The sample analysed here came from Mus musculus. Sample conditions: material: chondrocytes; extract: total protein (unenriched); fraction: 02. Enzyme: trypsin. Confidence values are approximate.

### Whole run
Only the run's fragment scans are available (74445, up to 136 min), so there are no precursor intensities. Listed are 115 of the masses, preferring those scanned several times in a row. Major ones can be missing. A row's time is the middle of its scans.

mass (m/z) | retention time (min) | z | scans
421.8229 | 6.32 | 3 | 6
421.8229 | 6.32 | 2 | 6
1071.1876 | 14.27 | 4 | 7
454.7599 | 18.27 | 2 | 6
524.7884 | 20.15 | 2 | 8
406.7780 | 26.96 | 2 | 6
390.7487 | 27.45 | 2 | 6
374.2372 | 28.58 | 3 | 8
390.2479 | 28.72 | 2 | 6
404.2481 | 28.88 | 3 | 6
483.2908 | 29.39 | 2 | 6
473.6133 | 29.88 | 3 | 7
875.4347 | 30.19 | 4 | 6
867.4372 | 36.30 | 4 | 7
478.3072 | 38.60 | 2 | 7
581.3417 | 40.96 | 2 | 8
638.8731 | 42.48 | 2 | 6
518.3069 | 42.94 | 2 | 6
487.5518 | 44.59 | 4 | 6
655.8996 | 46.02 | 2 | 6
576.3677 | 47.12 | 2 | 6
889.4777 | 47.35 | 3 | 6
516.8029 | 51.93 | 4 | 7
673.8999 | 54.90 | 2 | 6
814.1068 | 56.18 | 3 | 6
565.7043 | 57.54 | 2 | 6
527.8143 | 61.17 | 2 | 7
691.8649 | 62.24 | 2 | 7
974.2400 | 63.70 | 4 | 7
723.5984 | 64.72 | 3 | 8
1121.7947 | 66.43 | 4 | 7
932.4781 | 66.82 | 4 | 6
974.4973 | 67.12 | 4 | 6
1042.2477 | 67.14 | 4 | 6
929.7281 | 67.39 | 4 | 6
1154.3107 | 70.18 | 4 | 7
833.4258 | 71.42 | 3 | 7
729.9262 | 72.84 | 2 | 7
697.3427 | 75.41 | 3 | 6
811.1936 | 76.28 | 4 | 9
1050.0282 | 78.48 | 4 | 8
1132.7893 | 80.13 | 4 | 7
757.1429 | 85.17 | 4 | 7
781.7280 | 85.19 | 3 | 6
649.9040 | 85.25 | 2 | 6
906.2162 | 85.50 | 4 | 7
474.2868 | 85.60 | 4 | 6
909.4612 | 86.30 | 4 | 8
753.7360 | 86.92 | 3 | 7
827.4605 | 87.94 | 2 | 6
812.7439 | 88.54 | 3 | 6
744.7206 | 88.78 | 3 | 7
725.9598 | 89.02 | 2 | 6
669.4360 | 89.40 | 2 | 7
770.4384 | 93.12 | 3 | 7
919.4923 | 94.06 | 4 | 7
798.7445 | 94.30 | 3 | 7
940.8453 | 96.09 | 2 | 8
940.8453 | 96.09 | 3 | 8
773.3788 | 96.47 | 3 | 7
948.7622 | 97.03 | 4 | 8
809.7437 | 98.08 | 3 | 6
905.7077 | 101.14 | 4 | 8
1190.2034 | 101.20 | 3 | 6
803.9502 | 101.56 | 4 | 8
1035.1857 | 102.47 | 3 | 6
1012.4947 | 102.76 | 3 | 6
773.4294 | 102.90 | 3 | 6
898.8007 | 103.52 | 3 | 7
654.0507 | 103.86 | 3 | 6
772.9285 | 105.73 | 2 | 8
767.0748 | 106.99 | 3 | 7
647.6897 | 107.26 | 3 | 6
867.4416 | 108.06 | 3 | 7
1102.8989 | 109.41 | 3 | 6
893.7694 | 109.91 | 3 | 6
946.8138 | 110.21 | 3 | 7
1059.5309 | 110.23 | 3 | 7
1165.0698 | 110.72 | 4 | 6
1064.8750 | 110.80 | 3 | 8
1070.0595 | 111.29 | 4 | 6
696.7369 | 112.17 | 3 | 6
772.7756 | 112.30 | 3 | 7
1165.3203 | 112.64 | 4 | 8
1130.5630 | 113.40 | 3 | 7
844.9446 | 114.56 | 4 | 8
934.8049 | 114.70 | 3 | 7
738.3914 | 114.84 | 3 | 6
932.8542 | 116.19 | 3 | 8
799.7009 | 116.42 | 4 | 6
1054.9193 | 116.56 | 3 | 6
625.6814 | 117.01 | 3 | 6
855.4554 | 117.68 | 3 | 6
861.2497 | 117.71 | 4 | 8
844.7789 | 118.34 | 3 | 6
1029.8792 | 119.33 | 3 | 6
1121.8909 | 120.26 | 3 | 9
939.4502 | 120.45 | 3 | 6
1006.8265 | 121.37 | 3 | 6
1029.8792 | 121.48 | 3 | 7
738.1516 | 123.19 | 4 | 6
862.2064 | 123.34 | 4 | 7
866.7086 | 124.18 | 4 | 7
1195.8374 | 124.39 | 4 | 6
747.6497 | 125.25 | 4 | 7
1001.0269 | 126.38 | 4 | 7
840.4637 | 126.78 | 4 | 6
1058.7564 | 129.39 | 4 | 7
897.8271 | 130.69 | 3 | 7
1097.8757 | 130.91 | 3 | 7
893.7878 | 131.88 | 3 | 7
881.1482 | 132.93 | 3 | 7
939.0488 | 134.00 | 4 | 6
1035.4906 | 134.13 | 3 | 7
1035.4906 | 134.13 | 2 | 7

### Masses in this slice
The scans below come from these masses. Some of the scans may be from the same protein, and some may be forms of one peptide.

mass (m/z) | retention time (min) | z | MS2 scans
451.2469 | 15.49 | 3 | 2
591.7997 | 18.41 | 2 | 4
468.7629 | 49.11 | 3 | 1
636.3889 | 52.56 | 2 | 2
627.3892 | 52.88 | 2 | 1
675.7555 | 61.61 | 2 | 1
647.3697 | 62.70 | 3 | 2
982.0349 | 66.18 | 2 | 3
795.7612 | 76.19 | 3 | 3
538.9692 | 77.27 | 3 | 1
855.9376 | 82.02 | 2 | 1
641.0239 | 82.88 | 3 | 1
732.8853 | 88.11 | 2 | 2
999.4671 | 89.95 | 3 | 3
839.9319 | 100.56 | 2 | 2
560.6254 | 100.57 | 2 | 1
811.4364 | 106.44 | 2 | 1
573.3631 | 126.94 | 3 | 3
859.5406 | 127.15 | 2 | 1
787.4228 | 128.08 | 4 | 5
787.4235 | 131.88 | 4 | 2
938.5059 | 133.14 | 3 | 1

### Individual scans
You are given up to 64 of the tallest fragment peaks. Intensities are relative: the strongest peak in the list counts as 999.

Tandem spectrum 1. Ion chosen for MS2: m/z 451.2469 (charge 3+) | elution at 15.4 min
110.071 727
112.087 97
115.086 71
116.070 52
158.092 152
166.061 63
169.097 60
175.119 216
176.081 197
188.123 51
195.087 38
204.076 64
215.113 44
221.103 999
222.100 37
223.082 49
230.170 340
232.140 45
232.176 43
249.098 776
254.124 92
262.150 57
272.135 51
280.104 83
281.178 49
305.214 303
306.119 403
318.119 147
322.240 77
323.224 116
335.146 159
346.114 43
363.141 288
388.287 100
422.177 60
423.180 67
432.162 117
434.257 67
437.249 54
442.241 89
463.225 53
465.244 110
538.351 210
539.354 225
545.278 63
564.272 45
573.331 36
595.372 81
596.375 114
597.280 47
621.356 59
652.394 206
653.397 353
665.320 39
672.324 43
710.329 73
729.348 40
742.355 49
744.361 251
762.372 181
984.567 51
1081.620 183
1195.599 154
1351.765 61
Sequence: [TMTpro]-ERPTTSSGGR (strong)
Peak identities:
imm. R-NH3 112.09
y1-NH3 158.09
y1 175.12
y2-NH3 215.11
y2 232.14
y3-NH3 272.14
whole tag 305.21
b1 434.26
y5 463.23
y6 564.27
b2-NH3 573.33
y7 665.32
y8-H2O 744.36
y8 762.37

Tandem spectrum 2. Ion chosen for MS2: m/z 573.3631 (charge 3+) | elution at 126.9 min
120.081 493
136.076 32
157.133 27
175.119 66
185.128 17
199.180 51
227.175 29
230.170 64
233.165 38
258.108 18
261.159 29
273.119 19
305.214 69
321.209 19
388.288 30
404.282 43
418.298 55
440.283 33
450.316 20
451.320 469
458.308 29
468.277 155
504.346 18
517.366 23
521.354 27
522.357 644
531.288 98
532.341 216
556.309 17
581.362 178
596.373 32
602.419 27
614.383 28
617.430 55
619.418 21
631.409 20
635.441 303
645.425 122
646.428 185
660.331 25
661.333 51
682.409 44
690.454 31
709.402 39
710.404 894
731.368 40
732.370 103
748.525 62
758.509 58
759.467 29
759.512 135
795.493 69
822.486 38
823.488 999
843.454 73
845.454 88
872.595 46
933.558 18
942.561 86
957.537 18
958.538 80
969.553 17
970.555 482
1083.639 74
Sequence: [TMTpro]-YLELFLLAK[TMTpro] (very strong)
Peak identities:
imm. F 120.08
imm. Y 136.08
internal LA-CO 157.13
internal LA 185.13
internal LL-CO 199.18
internal LL 227.18
internal LF-CO 233.17
internal LF 261.16
whole tag 305.21
a1 440.28
y1 451.32
b1 468.28
y2-H2O 504.35
y2 522.36
b2 581.36
y3-H2O 617.43
y3 635.44
a3 682.41
b3 710.40
y4 748.53
a4 795.49
b4 823.49
a5 942.56
b5 970.56
b6 1083.64
Probably mixed in: [TMTpro]-LNIIIIAEGAIDR, 3+, precursor 572.35. Ions: y1 175.12, y5 531.29, b2 532.34, b3 645.43, y6 660.33, y7 731.37, b4 758.51, y9 957.54

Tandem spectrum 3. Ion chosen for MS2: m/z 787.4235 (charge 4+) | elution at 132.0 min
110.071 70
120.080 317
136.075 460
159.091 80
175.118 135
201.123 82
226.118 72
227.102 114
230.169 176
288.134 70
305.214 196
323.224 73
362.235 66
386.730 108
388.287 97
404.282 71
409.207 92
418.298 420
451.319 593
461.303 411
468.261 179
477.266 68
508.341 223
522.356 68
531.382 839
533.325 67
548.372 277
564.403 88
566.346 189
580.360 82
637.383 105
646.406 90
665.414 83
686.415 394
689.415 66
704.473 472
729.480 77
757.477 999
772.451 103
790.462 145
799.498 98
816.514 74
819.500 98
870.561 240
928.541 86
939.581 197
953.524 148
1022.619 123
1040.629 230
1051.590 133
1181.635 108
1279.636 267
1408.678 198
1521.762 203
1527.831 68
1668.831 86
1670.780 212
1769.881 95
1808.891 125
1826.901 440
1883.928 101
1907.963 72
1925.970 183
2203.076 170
Sequence: [TMTpro]-IIPEISTYVGTFLEGC[Carbamidomethyl]QDDPK[TMTpro]R (very strong)
Peak identities:
imm. F 120.08
imm. Y 136.08
y1 175.12
internal IS 201.12
internal PE 227.10
whole tag 305.21
b1 418.30
b2 531.38
y3 704.47
a4 729.48
b4 757.48
y4 819.50
b5 870.56
b6-H2O 939.58
b7-H2O 1040.63
y8 1279.64
y9 1408.68
y10 1521.76
y11 1668.83
y12 1769.88
y13-H2O 1808.89
y13 1826.90
y14-H2O 1907.96
y14 1925.97

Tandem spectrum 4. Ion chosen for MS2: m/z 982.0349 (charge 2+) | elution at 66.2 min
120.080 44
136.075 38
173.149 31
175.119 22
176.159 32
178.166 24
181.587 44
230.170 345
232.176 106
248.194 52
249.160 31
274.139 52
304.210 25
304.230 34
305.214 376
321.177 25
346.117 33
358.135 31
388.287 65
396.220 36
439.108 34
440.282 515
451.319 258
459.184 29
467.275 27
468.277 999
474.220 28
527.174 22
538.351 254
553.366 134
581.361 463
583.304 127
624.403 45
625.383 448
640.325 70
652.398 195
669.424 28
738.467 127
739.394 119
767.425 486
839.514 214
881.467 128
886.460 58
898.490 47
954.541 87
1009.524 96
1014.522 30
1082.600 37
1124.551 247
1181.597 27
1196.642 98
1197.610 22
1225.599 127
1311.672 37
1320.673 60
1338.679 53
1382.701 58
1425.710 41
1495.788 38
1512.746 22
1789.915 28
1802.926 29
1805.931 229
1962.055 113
Sequence: [TMTpro]-HYYLQGMIDSK[TMTpro] (weak); [TMTpro]-YHYLQGMIDSK[TMTpro] (very weak)
The peaks leave doubt about the order of one residue pair.
Peak identities for the first candidate:
imm. Y 136.08
whole tag 305.21
y1 451.32
y2 538.35
b4 881.47
y6 954.54
b5 1009.52
y7 1082.60
b7 1197.61
b9 1425.71
b10 1512.75

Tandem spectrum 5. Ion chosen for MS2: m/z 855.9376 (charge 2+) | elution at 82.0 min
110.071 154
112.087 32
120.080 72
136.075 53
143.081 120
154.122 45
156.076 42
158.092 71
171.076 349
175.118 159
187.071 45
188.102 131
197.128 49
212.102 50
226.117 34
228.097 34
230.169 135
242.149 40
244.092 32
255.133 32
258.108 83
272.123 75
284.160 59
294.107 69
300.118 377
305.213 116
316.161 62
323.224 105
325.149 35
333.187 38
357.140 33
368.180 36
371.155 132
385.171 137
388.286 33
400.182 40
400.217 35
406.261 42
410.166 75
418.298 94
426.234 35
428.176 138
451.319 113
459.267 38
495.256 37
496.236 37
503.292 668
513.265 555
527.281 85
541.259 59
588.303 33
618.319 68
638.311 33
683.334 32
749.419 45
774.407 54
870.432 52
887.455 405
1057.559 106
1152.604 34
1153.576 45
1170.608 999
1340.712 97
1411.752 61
Sequence: [Acetyl]-AGAEGLM[Oxidation]AEVSWK[TMTpro] (weak); [Acetyl]-AGEAGLM[Oxidation]AEVSWK[TMTpro] (weak)
The peaks leave doubt about the order of one residue pair.
Peak identities for the first candidate:
a2 143.08
b2 171.08
internal GAE 258.11
whole tag 305.21
b4 371.16
a5 400.18
b5-H2O 410.17
b5 428.18
y1 451.32
a6 513.27
b6 541.26
y7-H2O 1152.60
y7-NH3 1153.58
y7 1170.61
y9 1340.71

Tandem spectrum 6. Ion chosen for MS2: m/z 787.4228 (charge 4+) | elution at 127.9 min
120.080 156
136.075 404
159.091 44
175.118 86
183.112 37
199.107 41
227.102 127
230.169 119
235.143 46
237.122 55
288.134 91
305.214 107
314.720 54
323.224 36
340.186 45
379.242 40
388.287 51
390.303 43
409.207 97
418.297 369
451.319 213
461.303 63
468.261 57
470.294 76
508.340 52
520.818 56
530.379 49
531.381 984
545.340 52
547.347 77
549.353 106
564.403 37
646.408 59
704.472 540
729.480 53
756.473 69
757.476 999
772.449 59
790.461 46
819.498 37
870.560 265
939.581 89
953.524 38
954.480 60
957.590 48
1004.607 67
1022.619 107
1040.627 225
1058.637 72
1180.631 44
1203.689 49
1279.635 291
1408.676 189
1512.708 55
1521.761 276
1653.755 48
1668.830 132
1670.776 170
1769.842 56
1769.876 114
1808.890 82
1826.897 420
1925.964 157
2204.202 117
Same precursor as scan 3, but 4 min earlier. Recurring here: that scan's y4, y8, y9, y10, y11, y12, y13 and y14.
Sequence: [TMTpro]-IIPEISTYVGTFLEGC[Carbamidomethyl]QDDPK[TMTpro]R (very strong)
Peak identities:
imm. F 120.08
imm. Y 136.08
y1 175.12
internal PE-CO 199.11
internal PE 227.10
whole tag 305.21
internal IPE 340.19
a1 390.30
b1 418.30
b2 531.38
y3 704.47
a4 729.48
b4 757.48
y4 819.50
b5 870.56
b6-H2O 939.58
y14-H2O^2 954.48
b6 957.59
b7-H2O 1040.63
b7 1058.64
b8-H2O 1203.69
y8 1279.64
y9 1408.68
y10 1521.76
y11 1668.83
y12 1769.88
y13-H2O 1808.89
y13 1826.90
y14 1925.96

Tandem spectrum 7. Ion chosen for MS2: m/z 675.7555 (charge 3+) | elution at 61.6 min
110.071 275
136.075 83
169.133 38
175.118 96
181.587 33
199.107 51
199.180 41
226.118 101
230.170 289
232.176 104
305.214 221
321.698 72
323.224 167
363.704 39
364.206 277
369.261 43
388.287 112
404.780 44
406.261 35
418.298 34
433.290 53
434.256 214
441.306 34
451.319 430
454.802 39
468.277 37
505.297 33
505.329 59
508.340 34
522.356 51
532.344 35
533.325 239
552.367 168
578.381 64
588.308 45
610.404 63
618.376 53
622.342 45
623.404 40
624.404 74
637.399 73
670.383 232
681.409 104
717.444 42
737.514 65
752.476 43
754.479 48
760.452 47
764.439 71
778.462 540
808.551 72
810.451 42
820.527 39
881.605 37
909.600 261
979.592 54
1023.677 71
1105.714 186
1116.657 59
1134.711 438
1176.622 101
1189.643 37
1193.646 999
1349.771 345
Sequence: [TMTpro]-K[TMTpro]ATPQIPETK[TMTpro] (very strong)
Peak identities:
whole tag 305.21
b1^2 369.26
b2^2 404.78
y1 451.32
y2 552.37
b6^2 624.40
y3 681.41
b1 737.51
y4-H2O 760.45
y4 778.46
b2 808.55
a3 881.61
b3 909.60
y7 1116.66
b5 1134.71

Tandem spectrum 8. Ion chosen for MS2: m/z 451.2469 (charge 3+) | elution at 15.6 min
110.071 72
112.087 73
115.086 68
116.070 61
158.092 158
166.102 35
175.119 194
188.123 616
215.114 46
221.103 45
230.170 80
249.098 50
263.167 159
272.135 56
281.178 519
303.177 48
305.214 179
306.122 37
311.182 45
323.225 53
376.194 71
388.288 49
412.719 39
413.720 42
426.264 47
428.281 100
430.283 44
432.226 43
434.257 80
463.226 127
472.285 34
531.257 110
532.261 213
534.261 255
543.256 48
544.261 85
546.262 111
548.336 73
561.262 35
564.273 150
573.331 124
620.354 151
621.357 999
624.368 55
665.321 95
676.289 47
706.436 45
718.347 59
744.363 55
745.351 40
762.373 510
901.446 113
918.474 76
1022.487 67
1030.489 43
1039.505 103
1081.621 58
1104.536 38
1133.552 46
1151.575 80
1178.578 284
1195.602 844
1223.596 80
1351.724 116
Same precursor as scan 1 and at about the same time. Shared peaks include that scan's b1, y1, y5, y6, y7 and y8.
Sequence: [TMTpro]-ERPTTSSGGR (very strong)
Peak identities:
imm. R-NH3 112.09
y1-NH3 158.09
y1 175.12
y2-NH3 215.11
y3-NH3 272.14
whole tag 305.21
y4 376.19
b1 434.26
y5 463.23
y6-H2O 546.26
y6 564.27
b2-NH3 573.33
y7 665.32
y8-H2O 744.36
y8-NH3 745.35
y8 762.37
y9-NH3 901.45
y9 918.47
p 1351.72

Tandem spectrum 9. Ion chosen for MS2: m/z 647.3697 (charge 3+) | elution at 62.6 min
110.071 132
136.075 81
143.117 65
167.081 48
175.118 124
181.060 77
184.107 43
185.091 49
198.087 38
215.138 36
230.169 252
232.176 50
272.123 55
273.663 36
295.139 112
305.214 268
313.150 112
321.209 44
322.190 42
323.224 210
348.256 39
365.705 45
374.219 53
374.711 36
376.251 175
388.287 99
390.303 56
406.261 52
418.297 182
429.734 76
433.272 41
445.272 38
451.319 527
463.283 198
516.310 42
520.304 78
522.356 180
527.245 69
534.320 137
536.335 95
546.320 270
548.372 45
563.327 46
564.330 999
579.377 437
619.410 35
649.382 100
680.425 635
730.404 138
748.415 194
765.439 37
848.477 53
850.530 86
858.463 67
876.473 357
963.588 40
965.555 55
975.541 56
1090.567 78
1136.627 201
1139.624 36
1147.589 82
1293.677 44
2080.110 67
Sequence: [TMTpro]-ASTPSQVN[Deamidated]GITGAK[TMTpro] (very strong)
Peak identities:
internal PS-H2O 167.08
internal PS 185.09
internal IT 215.14
internal VN[Deamidated]G 272.12
internal PSQ-H2O 295.14
whole tag 305.21
internal PSQ 313.15
a1 348.26
b1 376.25
b2-H2O 445.27
y1 451.32
b2 463.28
y2 522.36
internal PSQVN[Deamidated] 527.25
a3 536.34
b3-H2O 546.32
b3 564.33
y3 579.38
y4 680.43
b5-H2O 730.40
b5 748.42
a6 848.48
y6 850.53
b6-H2O 858.46
b6 876.47
y7 965.56
b7 975.54
b8 1090.57
b9 1147.59

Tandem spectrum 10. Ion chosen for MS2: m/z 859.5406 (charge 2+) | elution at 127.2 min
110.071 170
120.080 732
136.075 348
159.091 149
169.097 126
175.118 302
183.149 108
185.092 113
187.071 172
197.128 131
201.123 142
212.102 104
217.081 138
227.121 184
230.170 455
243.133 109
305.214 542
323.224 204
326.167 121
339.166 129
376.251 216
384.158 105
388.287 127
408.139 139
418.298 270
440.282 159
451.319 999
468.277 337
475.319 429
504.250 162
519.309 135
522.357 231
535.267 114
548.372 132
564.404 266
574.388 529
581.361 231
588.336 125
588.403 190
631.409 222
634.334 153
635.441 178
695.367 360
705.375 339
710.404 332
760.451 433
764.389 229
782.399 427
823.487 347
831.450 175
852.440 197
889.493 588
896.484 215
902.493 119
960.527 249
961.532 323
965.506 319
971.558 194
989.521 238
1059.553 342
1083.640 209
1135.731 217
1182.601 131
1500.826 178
Same neutral mass as scan 2, in a different charge state and at about the same time. Recurring here: that scan's b1, b2, b3, b4, b6, y1, y2 and y3.
Sequence: [TMTpro]-YLELFLLAK[TMTpro] (very strong)
Peak identities:
imm. F 120.08
imm. Y 136.08
whole tag 305.21
a1 440.28
y1 451.32
b1 468.28
y2 522.36
b2 581.36
y3 635.44
b3 710.40
b4 823.49
b6 1083.64
Probably mixed in: [TMTpro]-NFESLSEAFSVASAAAALSQNR, 3+, precursor 858.77. Ions: y1 175.12, y4 504.25, b3 695.37, b4 782.40, y11 1059.55, b8 1182.60

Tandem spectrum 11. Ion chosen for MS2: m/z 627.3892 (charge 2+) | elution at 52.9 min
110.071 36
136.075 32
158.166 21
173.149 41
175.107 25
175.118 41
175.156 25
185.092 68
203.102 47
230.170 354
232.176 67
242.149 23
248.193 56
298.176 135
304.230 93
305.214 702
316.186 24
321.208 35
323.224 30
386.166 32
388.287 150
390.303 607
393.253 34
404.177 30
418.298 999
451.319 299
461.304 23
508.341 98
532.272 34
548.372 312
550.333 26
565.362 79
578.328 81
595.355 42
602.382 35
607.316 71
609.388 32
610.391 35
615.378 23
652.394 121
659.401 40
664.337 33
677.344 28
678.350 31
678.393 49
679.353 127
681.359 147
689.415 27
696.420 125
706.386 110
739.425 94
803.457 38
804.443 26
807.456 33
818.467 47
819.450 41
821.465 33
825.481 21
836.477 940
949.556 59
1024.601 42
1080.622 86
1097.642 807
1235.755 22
Sequence: [TMTpro]-IPSSGGK[TMTpro] (very strong)
Peak identities:
internal PS 185.09
whole tag 305.21
internal PSSGG 386.17
a1 390.30
b1 418.30
y1 451.32
y2 508.34
y3 565.36
b3 602.38
y4 652.39
b4 689.42
y5 739.43
b6 803.46
y6-H2O 818.47
y6-NH3 819.45
y6 836.48

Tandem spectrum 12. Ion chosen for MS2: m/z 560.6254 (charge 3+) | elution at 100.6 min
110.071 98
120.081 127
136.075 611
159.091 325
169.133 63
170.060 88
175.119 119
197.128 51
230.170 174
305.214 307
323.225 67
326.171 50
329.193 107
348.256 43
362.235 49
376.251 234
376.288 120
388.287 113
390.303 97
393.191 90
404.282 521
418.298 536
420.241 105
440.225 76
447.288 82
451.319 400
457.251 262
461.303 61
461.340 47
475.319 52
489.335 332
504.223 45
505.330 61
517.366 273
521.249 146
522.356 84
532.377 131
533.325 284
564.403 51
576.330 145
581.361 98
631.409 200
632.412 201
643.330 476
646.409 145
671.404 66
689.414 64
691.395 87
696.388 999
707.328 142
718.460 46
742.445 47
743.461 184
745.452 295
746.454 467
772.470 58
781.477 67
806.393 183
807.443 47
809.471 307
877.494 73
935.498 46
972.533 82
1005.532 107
Sequence: [TMTpro]-LYDLYWQAM[Oxidation]R as its M+1 isotope (very strong)
Peak identities:
imm. Y 136.08
imm. W 159.09
y1 175.12
whole tag 305.21
y3-CH4SO 329.19
a1 390.30
y3 393.19
b1 418.30
y4-CH4SO 457.25
y4-NH3 504.22
y4 521.25
b2 581.36
y5-CH4SO 643.33
b3 696.39
y5 707.33
a4 781.48
y6-CH4SO 806.39
b4 809.47
b5 972.53

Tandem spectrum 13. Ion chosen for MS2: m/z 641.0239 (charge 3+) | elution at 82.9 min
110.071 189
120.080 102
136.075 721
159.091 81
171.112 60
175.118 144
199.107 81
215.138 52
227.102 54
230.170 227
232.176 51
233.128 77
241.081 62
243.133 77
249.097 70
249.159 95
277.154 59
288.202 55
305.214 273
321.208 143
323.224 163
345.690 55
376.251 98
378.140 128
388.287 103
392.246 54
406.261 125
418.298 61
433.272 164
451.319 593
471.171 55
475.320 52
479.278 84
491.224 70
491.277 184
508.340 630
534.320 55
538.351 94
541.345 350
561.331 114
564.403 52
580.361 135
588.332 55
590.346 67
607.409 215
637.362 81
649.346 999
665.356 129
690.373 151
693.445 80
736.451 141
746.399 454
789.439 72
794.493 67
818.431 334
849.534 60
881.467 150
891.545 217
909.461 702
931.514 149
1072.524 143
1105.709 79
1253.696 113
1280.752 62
Sequence: [TMTpro]-ATGDPYYLEVGK[TMTpro] (very strong)
Peak identities:
imm. Y 136.08
internal LE-CO 215.14
internal LE 243.13
internal YL-CO 249.16
internal YL 277.15
whole tag 305.21
b1 376.25
y1 451.32
y2 508.34
b3 534.32
y7^2 588.33
y3 607.41
b4 649.35
y4 736.45
b5 746.40
y5 849.53
a6 881.47
b6 909.46
b7 1072.52
Probably mixed in: [TMTpro]-QQEQLVPTLEK[TMTpro], 3+, precursor 641.05. Ions: b2 561.33, y2 580.36, b3 690.37, y3 693.45, y4 794.49, b4 818.43, y5 891.55, b5 931.51

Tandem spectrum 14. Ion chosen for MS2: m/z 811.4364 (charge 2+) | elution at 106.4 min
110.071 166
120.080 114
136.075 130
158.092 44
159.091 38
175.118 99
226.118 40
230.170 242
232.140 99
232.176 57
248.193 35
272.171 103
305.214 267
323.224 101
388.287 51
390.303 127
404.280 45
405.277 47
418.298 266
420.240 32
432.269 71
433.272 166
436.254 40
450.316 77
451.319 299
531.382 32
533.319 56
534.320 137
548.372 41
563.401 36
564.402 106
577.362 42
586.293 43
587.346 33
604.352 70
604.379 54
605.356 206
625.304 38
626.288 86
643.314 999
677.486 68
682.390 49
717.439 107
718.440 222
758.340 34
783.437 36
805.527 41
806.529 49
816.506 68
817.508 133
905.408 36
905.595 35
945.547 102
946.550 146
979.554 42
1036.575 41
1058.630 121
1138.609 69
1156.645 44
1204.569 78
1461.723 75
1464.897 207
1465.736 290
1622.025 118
Sequence: [TMTpro]-IWIFDGPAGEGR (very strong)
Peak identities:
imm. F 120.08
y1-NH3 158.09
imm. W 159.09
y1 175.12
internal GPA 226.12
y2 232.14
whole tag 305.21
a1 390.30
b1 418.30
y6 586.29
b2 604.38
y7-H2O 625.30
y7-NH3 626.29
y7 643.31
y8 758.34
y9 905.41
b5 979.55
b6 1036.58
y11 1204.57
Probably mixed in: [TMTpro]-QTALVELLK[TMTpro], 2+, precursor 812.02. Ions: y1 451.32, b2 534.32, y2 564.40, b3 605.36, y3 677.49, b4 718.44, y4 806.53, b5 817.51, y5 905.60, b6 946.55

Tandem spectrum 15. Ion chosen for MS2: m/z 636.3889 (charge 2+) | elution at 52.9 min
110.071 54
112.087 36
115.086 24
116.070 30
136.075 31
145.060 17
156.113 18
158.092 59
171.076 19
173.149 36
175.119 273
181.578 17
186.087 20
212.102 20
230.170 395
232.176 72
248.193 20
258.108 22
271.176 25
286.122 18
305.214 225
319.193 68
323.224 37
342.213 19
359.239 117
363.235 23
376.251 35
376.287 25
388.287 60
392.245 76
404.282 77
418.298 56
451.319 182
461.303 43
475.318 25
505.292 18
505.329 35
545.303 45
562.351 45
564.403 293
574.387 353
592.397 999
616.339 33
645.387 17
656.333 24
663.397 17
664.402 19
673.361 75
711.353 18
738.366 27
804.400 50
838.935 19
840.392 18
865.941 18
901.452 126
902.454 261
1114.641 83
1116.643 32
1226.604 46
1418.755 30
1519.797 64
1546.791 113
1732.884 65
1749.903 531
Sequence: no confident match
Seems to contain ions of: [TMTpro]-SIGTANRPMGAGEALR, 3+, precursor 635.68. Ions: y1 175.12, y3 359.24, b2 505.33, y5 545.30, b3 562.35, y6 616.34, b4 663.40, y7 673.36, y8 804.40, y9 901.45, b13 1546.79

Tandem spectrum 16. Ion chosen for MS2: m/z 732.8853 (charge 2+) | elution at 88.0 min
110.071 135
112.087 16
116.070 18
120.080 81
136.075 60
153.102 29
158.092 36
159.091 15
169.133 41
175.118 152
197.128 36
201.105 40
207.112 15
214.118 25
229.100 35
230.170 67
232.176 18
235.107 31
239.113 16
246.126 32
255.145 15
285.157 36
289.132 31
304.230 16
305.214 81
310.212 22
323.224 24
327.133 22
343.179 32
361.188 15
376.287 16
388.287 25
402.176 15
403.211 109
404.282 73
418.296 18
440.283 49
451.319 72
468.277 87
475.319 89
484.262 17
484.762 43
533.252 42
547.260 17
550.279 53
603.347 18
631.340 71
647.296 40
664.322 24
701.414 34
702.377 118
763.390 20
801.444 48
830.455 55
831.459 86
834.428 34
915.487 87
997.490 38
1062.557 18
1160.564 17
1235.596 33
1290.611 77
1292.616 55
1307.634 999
Sequence: [TMTpro]-YYAVNFPMR (very strong)
Peak identities:
imm. R-NH3 112.09
imm. F 120.08
imm. Y 136.08
y1-NH3 158.09
y1 175.12
internal AVN 285.16
y2-NH3 289.13
whole tag 305.21
internal VNF 361.19
y3 403.21
a1 440.28
b1 468.28
y4-NH3 533.25
y4 550.28
a2 603.35
b2 631.34
y5-NH3 647.30
y5 664.32
b3 702.38
y6 763.39
b4 801.44
y7 834.43
b5 915.49
y8 997.49
b6 1062.56

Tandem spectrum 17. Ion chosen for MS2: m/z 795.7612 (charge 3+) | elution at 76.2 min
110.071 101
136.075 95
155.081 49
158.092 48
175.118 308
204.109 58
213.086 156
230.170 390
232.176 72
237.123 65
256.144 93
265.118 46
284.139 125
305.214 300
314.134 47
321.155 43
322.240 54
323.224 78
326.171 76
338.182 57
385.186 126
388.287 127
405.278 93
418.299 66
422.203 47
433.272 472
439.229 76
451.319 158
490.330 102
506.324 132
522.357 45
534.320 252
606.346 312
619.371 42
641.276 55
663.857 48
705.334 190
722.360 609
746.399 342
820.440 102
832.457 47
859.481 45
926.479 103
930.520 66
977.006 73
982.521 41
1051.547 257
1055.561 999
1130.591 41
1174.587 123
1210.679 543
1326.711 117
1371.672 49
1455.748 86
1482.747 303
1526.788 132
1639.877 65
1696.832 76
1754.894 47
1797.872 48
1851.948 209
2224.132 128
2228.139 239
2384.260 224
Sequence: [TMTpro]-QTPDLAEN[Deamidated]GK[TMTpro]PWTYR (very strong)
Peak identities:
imm. Y 136.08
y1-NH3 158.09
y1 175.12
internal PD 213.09
internal TY-CO 237.12
internal PW-CO 256.14
internal TY 265.12
internal PW 284.14
whole tag 305.21
internal TPD 314.13
y2-NH3 321.16
internal PDL 326.17
y2 338.18
internal PWT 385.19
a1 405.28
y3-NH3 422.20
b1 433.27
y3 439.23
internal GK[TMTpro] 490.33
a2 506.32
b2 534.32
y7^2 606.35
internal PDLAEN[Deamidated] 641.28
y8^2 663.86
y5-NH3 705.33
y5 722.36
b4 746.40
y11^2 820.44
b10^2 832.46
b5 859.48
y13^2 926.48
b6 930.52
y14^2 977.01
b8 1174.59
y8 1326.71
y9 1455.75
y10 1526.79
y11 1639.88
y12 1754.89
y13 1851.95

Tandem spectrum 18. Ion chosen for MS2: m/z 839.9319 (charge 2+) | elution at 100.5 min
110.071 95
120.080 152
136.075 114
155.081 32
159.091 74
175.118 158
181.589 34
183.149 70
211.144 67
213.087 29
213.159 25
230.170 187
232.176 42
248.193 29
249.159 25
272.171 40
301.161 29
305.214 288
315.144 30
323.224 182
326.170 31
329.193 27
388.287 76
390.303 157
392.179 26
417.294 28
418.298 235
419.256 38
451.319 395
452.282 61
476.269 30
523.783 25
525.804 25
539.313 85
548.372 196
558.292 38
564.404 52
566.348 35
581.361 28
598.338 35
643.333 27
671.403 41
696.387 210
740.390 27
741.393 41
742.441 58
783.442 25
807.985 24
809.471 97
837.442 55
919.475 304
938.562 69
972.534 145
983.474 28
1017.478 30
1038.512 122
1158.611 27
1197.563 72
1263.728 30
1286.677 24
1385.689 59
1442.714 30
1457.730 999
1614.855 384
Sequence: [TMTpro]-LYDLYWQAM[Oxidation]R (very strong)
Peak identities:
imm. Y 136.08
imm. W 159.09
y1 175.12
whole tag 305.21
y3-CH4SO 329.19
a1 390.30
internal YDL 392.18
b1 418.30
b2 581.36
y5-CH4SO 643.33
b3 696.39
b4 809.47
y7-CH4SO 919.48
b5 972.53
y7 983.47
b6 1158.61
y9-CH4SO 1197.56
b7 1286.68

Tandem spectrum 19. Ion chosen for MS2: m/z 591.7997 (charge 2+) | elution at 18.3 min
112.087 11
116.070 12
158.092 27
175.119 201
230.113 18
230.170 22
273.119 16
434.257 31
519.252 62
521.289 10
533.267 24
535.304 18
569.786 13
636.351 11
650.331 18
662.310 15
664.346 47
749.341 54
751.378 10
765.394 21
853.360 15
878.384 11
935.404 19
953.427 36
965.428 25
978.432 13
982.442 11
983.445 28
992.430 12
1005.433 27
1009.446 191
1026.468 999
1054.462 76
Sequence: [TMTpro]-ETETQDR (strong)
Peak identities:
imm. R-NH3 112.09
y1-NH3 158.09
y1 175.12
y2-NH3 273.12
b1 434.26
y4 519.25
b2 535.30
a3 636.35
b3 664.35
y6 749.34
b4 765.39
Probably mixed in: [TMTpro]-SEETQER, 2+, precursor 591.80. Ions: b2 521.29, y4 533.27, b3 650.33, y5 662.31, b4 751.38

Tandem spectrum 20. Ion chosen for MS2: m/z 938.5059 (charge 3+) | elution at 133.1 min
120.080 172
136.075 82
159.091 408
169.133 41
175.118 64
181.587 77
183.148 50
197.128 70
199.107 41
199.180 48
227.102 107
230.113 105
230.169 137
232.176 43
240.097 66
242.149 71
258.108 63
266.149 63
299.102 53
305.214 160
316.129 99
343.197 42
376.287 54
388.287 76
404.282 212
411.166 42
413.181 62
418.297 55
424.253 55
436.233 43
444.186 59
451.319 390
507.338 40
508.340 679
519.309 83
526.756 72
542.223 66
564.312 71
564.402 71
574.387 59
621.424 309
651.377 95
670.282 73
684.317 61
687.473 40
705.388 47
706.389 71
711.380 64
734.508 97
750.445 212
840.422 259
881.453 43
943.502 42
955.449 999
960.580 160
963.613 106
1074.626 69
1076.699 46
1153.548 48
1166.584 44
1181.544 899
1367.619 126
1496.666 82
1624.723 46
Sequence: [TMTpro]-VC[Carbamidomethyl]FEDPEWEQLITQLLGK[TMTpro] (very strong)
Peak identities:
imm. F 120.08
imm. W 159.09
internal PE-CO 199.11
internal PE 227.10
internal TQ 230.11
internal EQ-H2O 240.10
internal QL 242.15
internal EQ 258.11
whole tag 305.21
internal EW 316.13
internal ITQ 343.20
a1 376.29
b1 404.28
internal PEW 413.18
internal WEQ 444.19
y1 451.32
y2 508.34
internal PEWE 542.22
b2 564.31
y3 621.42
internal PEWEQ 670.28
b3 711.38
y4 734.51
b4 840.42
b5 955.45
y6 963.61
y7 1076.70
a7 1153.55
b7 1181.54
b8 1367.62
b9 1496.67
b10 1624.72

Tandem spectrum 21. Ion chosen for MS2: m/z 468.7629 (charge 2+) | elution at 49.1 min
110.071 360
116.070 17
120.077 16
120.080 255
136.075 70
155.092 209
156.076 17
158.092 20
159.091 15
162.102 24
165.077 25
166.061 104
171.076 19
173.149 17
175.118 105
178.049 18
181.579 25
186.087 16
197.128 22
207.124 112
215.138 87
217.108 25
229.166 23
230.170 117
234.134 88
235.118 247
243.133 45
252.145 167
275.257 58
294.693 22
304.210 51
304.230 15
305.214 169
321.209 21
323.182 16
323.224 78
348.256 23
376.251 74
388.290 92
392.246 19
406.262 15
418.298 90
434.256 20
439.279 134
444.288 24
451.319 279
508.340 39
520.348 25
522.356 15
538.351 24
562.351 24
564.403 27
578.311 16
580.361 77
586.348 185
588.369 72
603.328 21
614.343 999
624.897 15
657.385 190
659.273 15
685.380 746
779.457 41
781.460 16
Sequence: unassigned

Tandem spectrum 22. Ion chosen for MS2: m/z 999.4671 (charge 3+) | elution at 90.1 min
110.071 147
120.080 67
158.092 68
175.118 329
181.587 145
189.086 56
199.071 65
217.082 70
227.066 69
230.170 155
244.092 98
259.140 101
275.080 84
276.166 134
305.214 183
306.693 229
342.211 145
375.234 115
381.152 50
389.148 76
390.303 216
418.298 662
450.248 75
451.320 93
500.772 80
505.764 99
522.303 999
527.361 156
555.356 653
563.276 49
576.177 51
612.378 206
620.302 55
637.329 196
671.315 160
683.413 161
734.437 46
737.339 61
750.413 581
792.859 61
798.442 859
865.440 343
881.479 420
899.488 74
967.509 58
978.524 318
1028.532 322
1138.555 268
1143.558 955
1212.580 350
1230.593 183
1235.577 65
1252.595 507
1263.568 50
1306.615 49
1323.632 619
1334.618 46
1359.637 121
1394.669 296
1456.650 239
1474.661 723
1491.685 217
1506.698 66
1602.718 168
Sequence: [TMTpro]-LHGADTEDSEDQAANC[Carbamidomethyl]LDLDFVTR (very strong)
Peak identities:
imm. H 110.07
imm. F 120.08
y1-NH3 158.09
y1 175.12
internal DT-CO 189.09
internal DT-H2O 199.07
internal DT 217.08
internal DQ 244.09
y2-NH3 259.14
internal NC[Carbamidomethyl] 275.08
y2 276.17
whole tag 305.21
b3^2 306.69
b4^2 342.21
y3 375.23
internal HGAD 381.15
internal C[Carbamidomethyl]LD 389.15
a1 390.30
b1 418.30
b6^2 450.25
b7-H2O^2 505.76
y4 522.30
a2 527.36
b2 555.36
b8-H2O^2 563.28
b3 612.38
y5-NH3 620.30
y5 637.33
b10-H2O^2 671.32
b4 683.41
y6 750.41
b12-H2O^2 792.86
b5 798.44
y7 865.44
b6-H2O 881.48
b6 899.49
y8 978.52
b7 1028.53
y9 1138.56
b8 1143.56
b9-H2O 1212.58
b9 1230.59
y10-NH3 1235.58
y10 1252.60
y11-NH3 1306.62
y11 1323.63
b10 1359.64
y12 1394.67
b11-H2O 1456.65
b11 1474.66
b12 1602.72

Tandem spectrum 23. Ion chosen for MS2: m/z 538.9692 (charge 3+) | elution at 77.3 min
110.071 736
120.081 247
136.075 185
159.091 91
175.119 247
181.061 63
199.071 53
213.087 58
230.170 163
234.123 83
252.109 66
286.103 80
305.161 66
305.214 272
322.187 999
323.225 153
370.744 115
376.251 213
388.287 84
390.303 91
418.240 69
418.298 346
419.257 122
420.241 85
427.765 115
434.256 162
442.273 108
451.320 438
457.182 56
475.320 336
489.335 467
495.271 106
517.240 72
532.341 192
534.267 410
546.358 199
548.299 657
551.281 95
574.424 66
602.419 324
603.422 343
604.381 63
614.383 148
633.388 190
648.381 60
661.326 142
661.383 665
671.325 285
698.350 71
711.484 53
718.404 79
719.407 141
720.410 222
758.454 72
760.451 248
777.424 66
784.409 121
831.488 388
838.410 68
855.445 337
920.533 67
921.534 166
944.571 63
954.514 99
Sequence: [TMTpro]-ENLVAIHPDFR (very strong)
Peak identities:
imm. H 110.07
imm. F 120.08
y1 175.12
internal PD 213.09
y2-NH3 305.16
whole tag 305.21
y2 322.19
b1 434.26
y4-NH3 517.24
y4 534.27
b2 548.30
a3 633.39
b3 661.38
y5 671.33
b4 760.45
y6 784.41
b5 831.49
y7 855.45
b6 944.57
y8 954.51

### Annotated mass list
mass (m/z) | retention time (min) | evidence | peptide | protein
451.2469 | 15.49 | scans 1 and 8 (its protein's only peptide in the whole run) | [TMTpro]-ERPTTSSGGR | Atxn3 (rests on one peptide)
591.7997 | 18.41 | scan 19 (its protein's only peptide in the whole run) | [TMTpro]-ETETQDR | Smpd2 (rests on one peptide)
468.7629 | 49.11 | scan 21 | unknown | -
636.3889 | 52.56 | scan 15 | unknown | -
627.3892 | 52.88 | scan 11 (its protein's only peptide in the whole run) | [TMTpro]-IPSSGGK[TMTpro] | Olfr367 (rests on one peptide)
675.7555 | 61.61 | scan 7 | [TMTpro]-K[TMTpro]ATPQIPETK[TMTpro] | Mybbp1a
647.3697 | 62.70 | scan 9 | [TMTpro]-ASTPSQVN[Deamidated]GITGAK[TMTpro] | Mybbp1a
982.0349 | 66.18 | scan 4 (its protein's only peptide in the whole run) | [TMTpro]-HYYLQGMIDSK[TMTpro] (uncertain) | Vrtn, if the peptide is right (rests on one peptide)
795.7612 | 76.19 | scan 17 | [TMTpro]-QTPDLAEN[Deamidated]GK[TMTpro]PWTYR | Mybbp1a
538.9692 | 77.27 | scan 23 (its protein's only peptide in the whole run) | [TMTpro]-ENLVAIHPDFR | Vwa8 (rests on one peptide)
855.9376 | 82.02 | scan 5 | [Acetyl]-AGAEGLM[Oxidation]AEVSWK[TMTpro] (only a guess) | Phkb, if the peptide is right
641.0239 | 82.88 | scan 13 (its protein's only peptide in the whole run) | [TMTpro]-ATGDPYYLEVGK[TMTpro] | Edem3 (rests on one peptide)
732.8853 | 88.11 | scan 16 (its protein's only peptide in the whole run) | [TMTpro]-YYAVNFPMR | Hdac2 (rests on one peptide)
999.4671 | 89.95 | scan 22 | [TMTpro]-LHGADTEDSEDQAANC[Carbamidomethyl]LDLDFVTR | Mybbp1a
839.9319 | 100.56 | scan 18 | [TMTpro]-LYDLYWQAM[Oxidation]R | Mybbp1a
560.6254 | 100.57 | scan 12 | [TMTpro]-LYDLYWQAM[Oxidation]R as its M+1 isotope | Mybbp1a
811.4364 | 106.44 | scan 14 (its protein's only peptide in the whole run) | [TMTpro]-IWIFDGPAGEGR | Wdr36 (rests on one peptide)
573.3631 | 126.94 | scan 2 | [TMTpro]-YLELFLLAK[TMTpro] | Mybbp1a
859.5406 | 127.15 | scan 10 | [TMTpro]-YLELFLLAK[TMTpro] | Mybbp1a
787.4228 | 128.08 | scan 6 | [TMTpro]-IIPEISTYVGTFLEGC[Carbamidomethyl]QDDPK[TMTpro]R | Mybbp1a
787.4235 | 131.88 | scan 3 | [TMTpro]-IIPEISTYVGTFLEGC[Carbamidomethyl]QDDPK[TMTpro]R | Mybbp1a
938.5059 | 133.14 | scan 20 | [TMTpro]-VC[Carbamidomethyl]FEDPEWEQLITQLLGK[TMTpro] | Mybbp1a

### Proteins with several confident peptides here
- Scans 2, 3, 6, 7, 9, 10, 12, 17, 18, 20 and 22: 8 peptides of Myb-binding protein 1A (Mybbp1a, Q7TPV4). These scans cover residues 212-220, 346-367, 487-496, 528-542, 948-971, 1042-1059, 1132-1141 and 1230-1243 of its 1344 residues.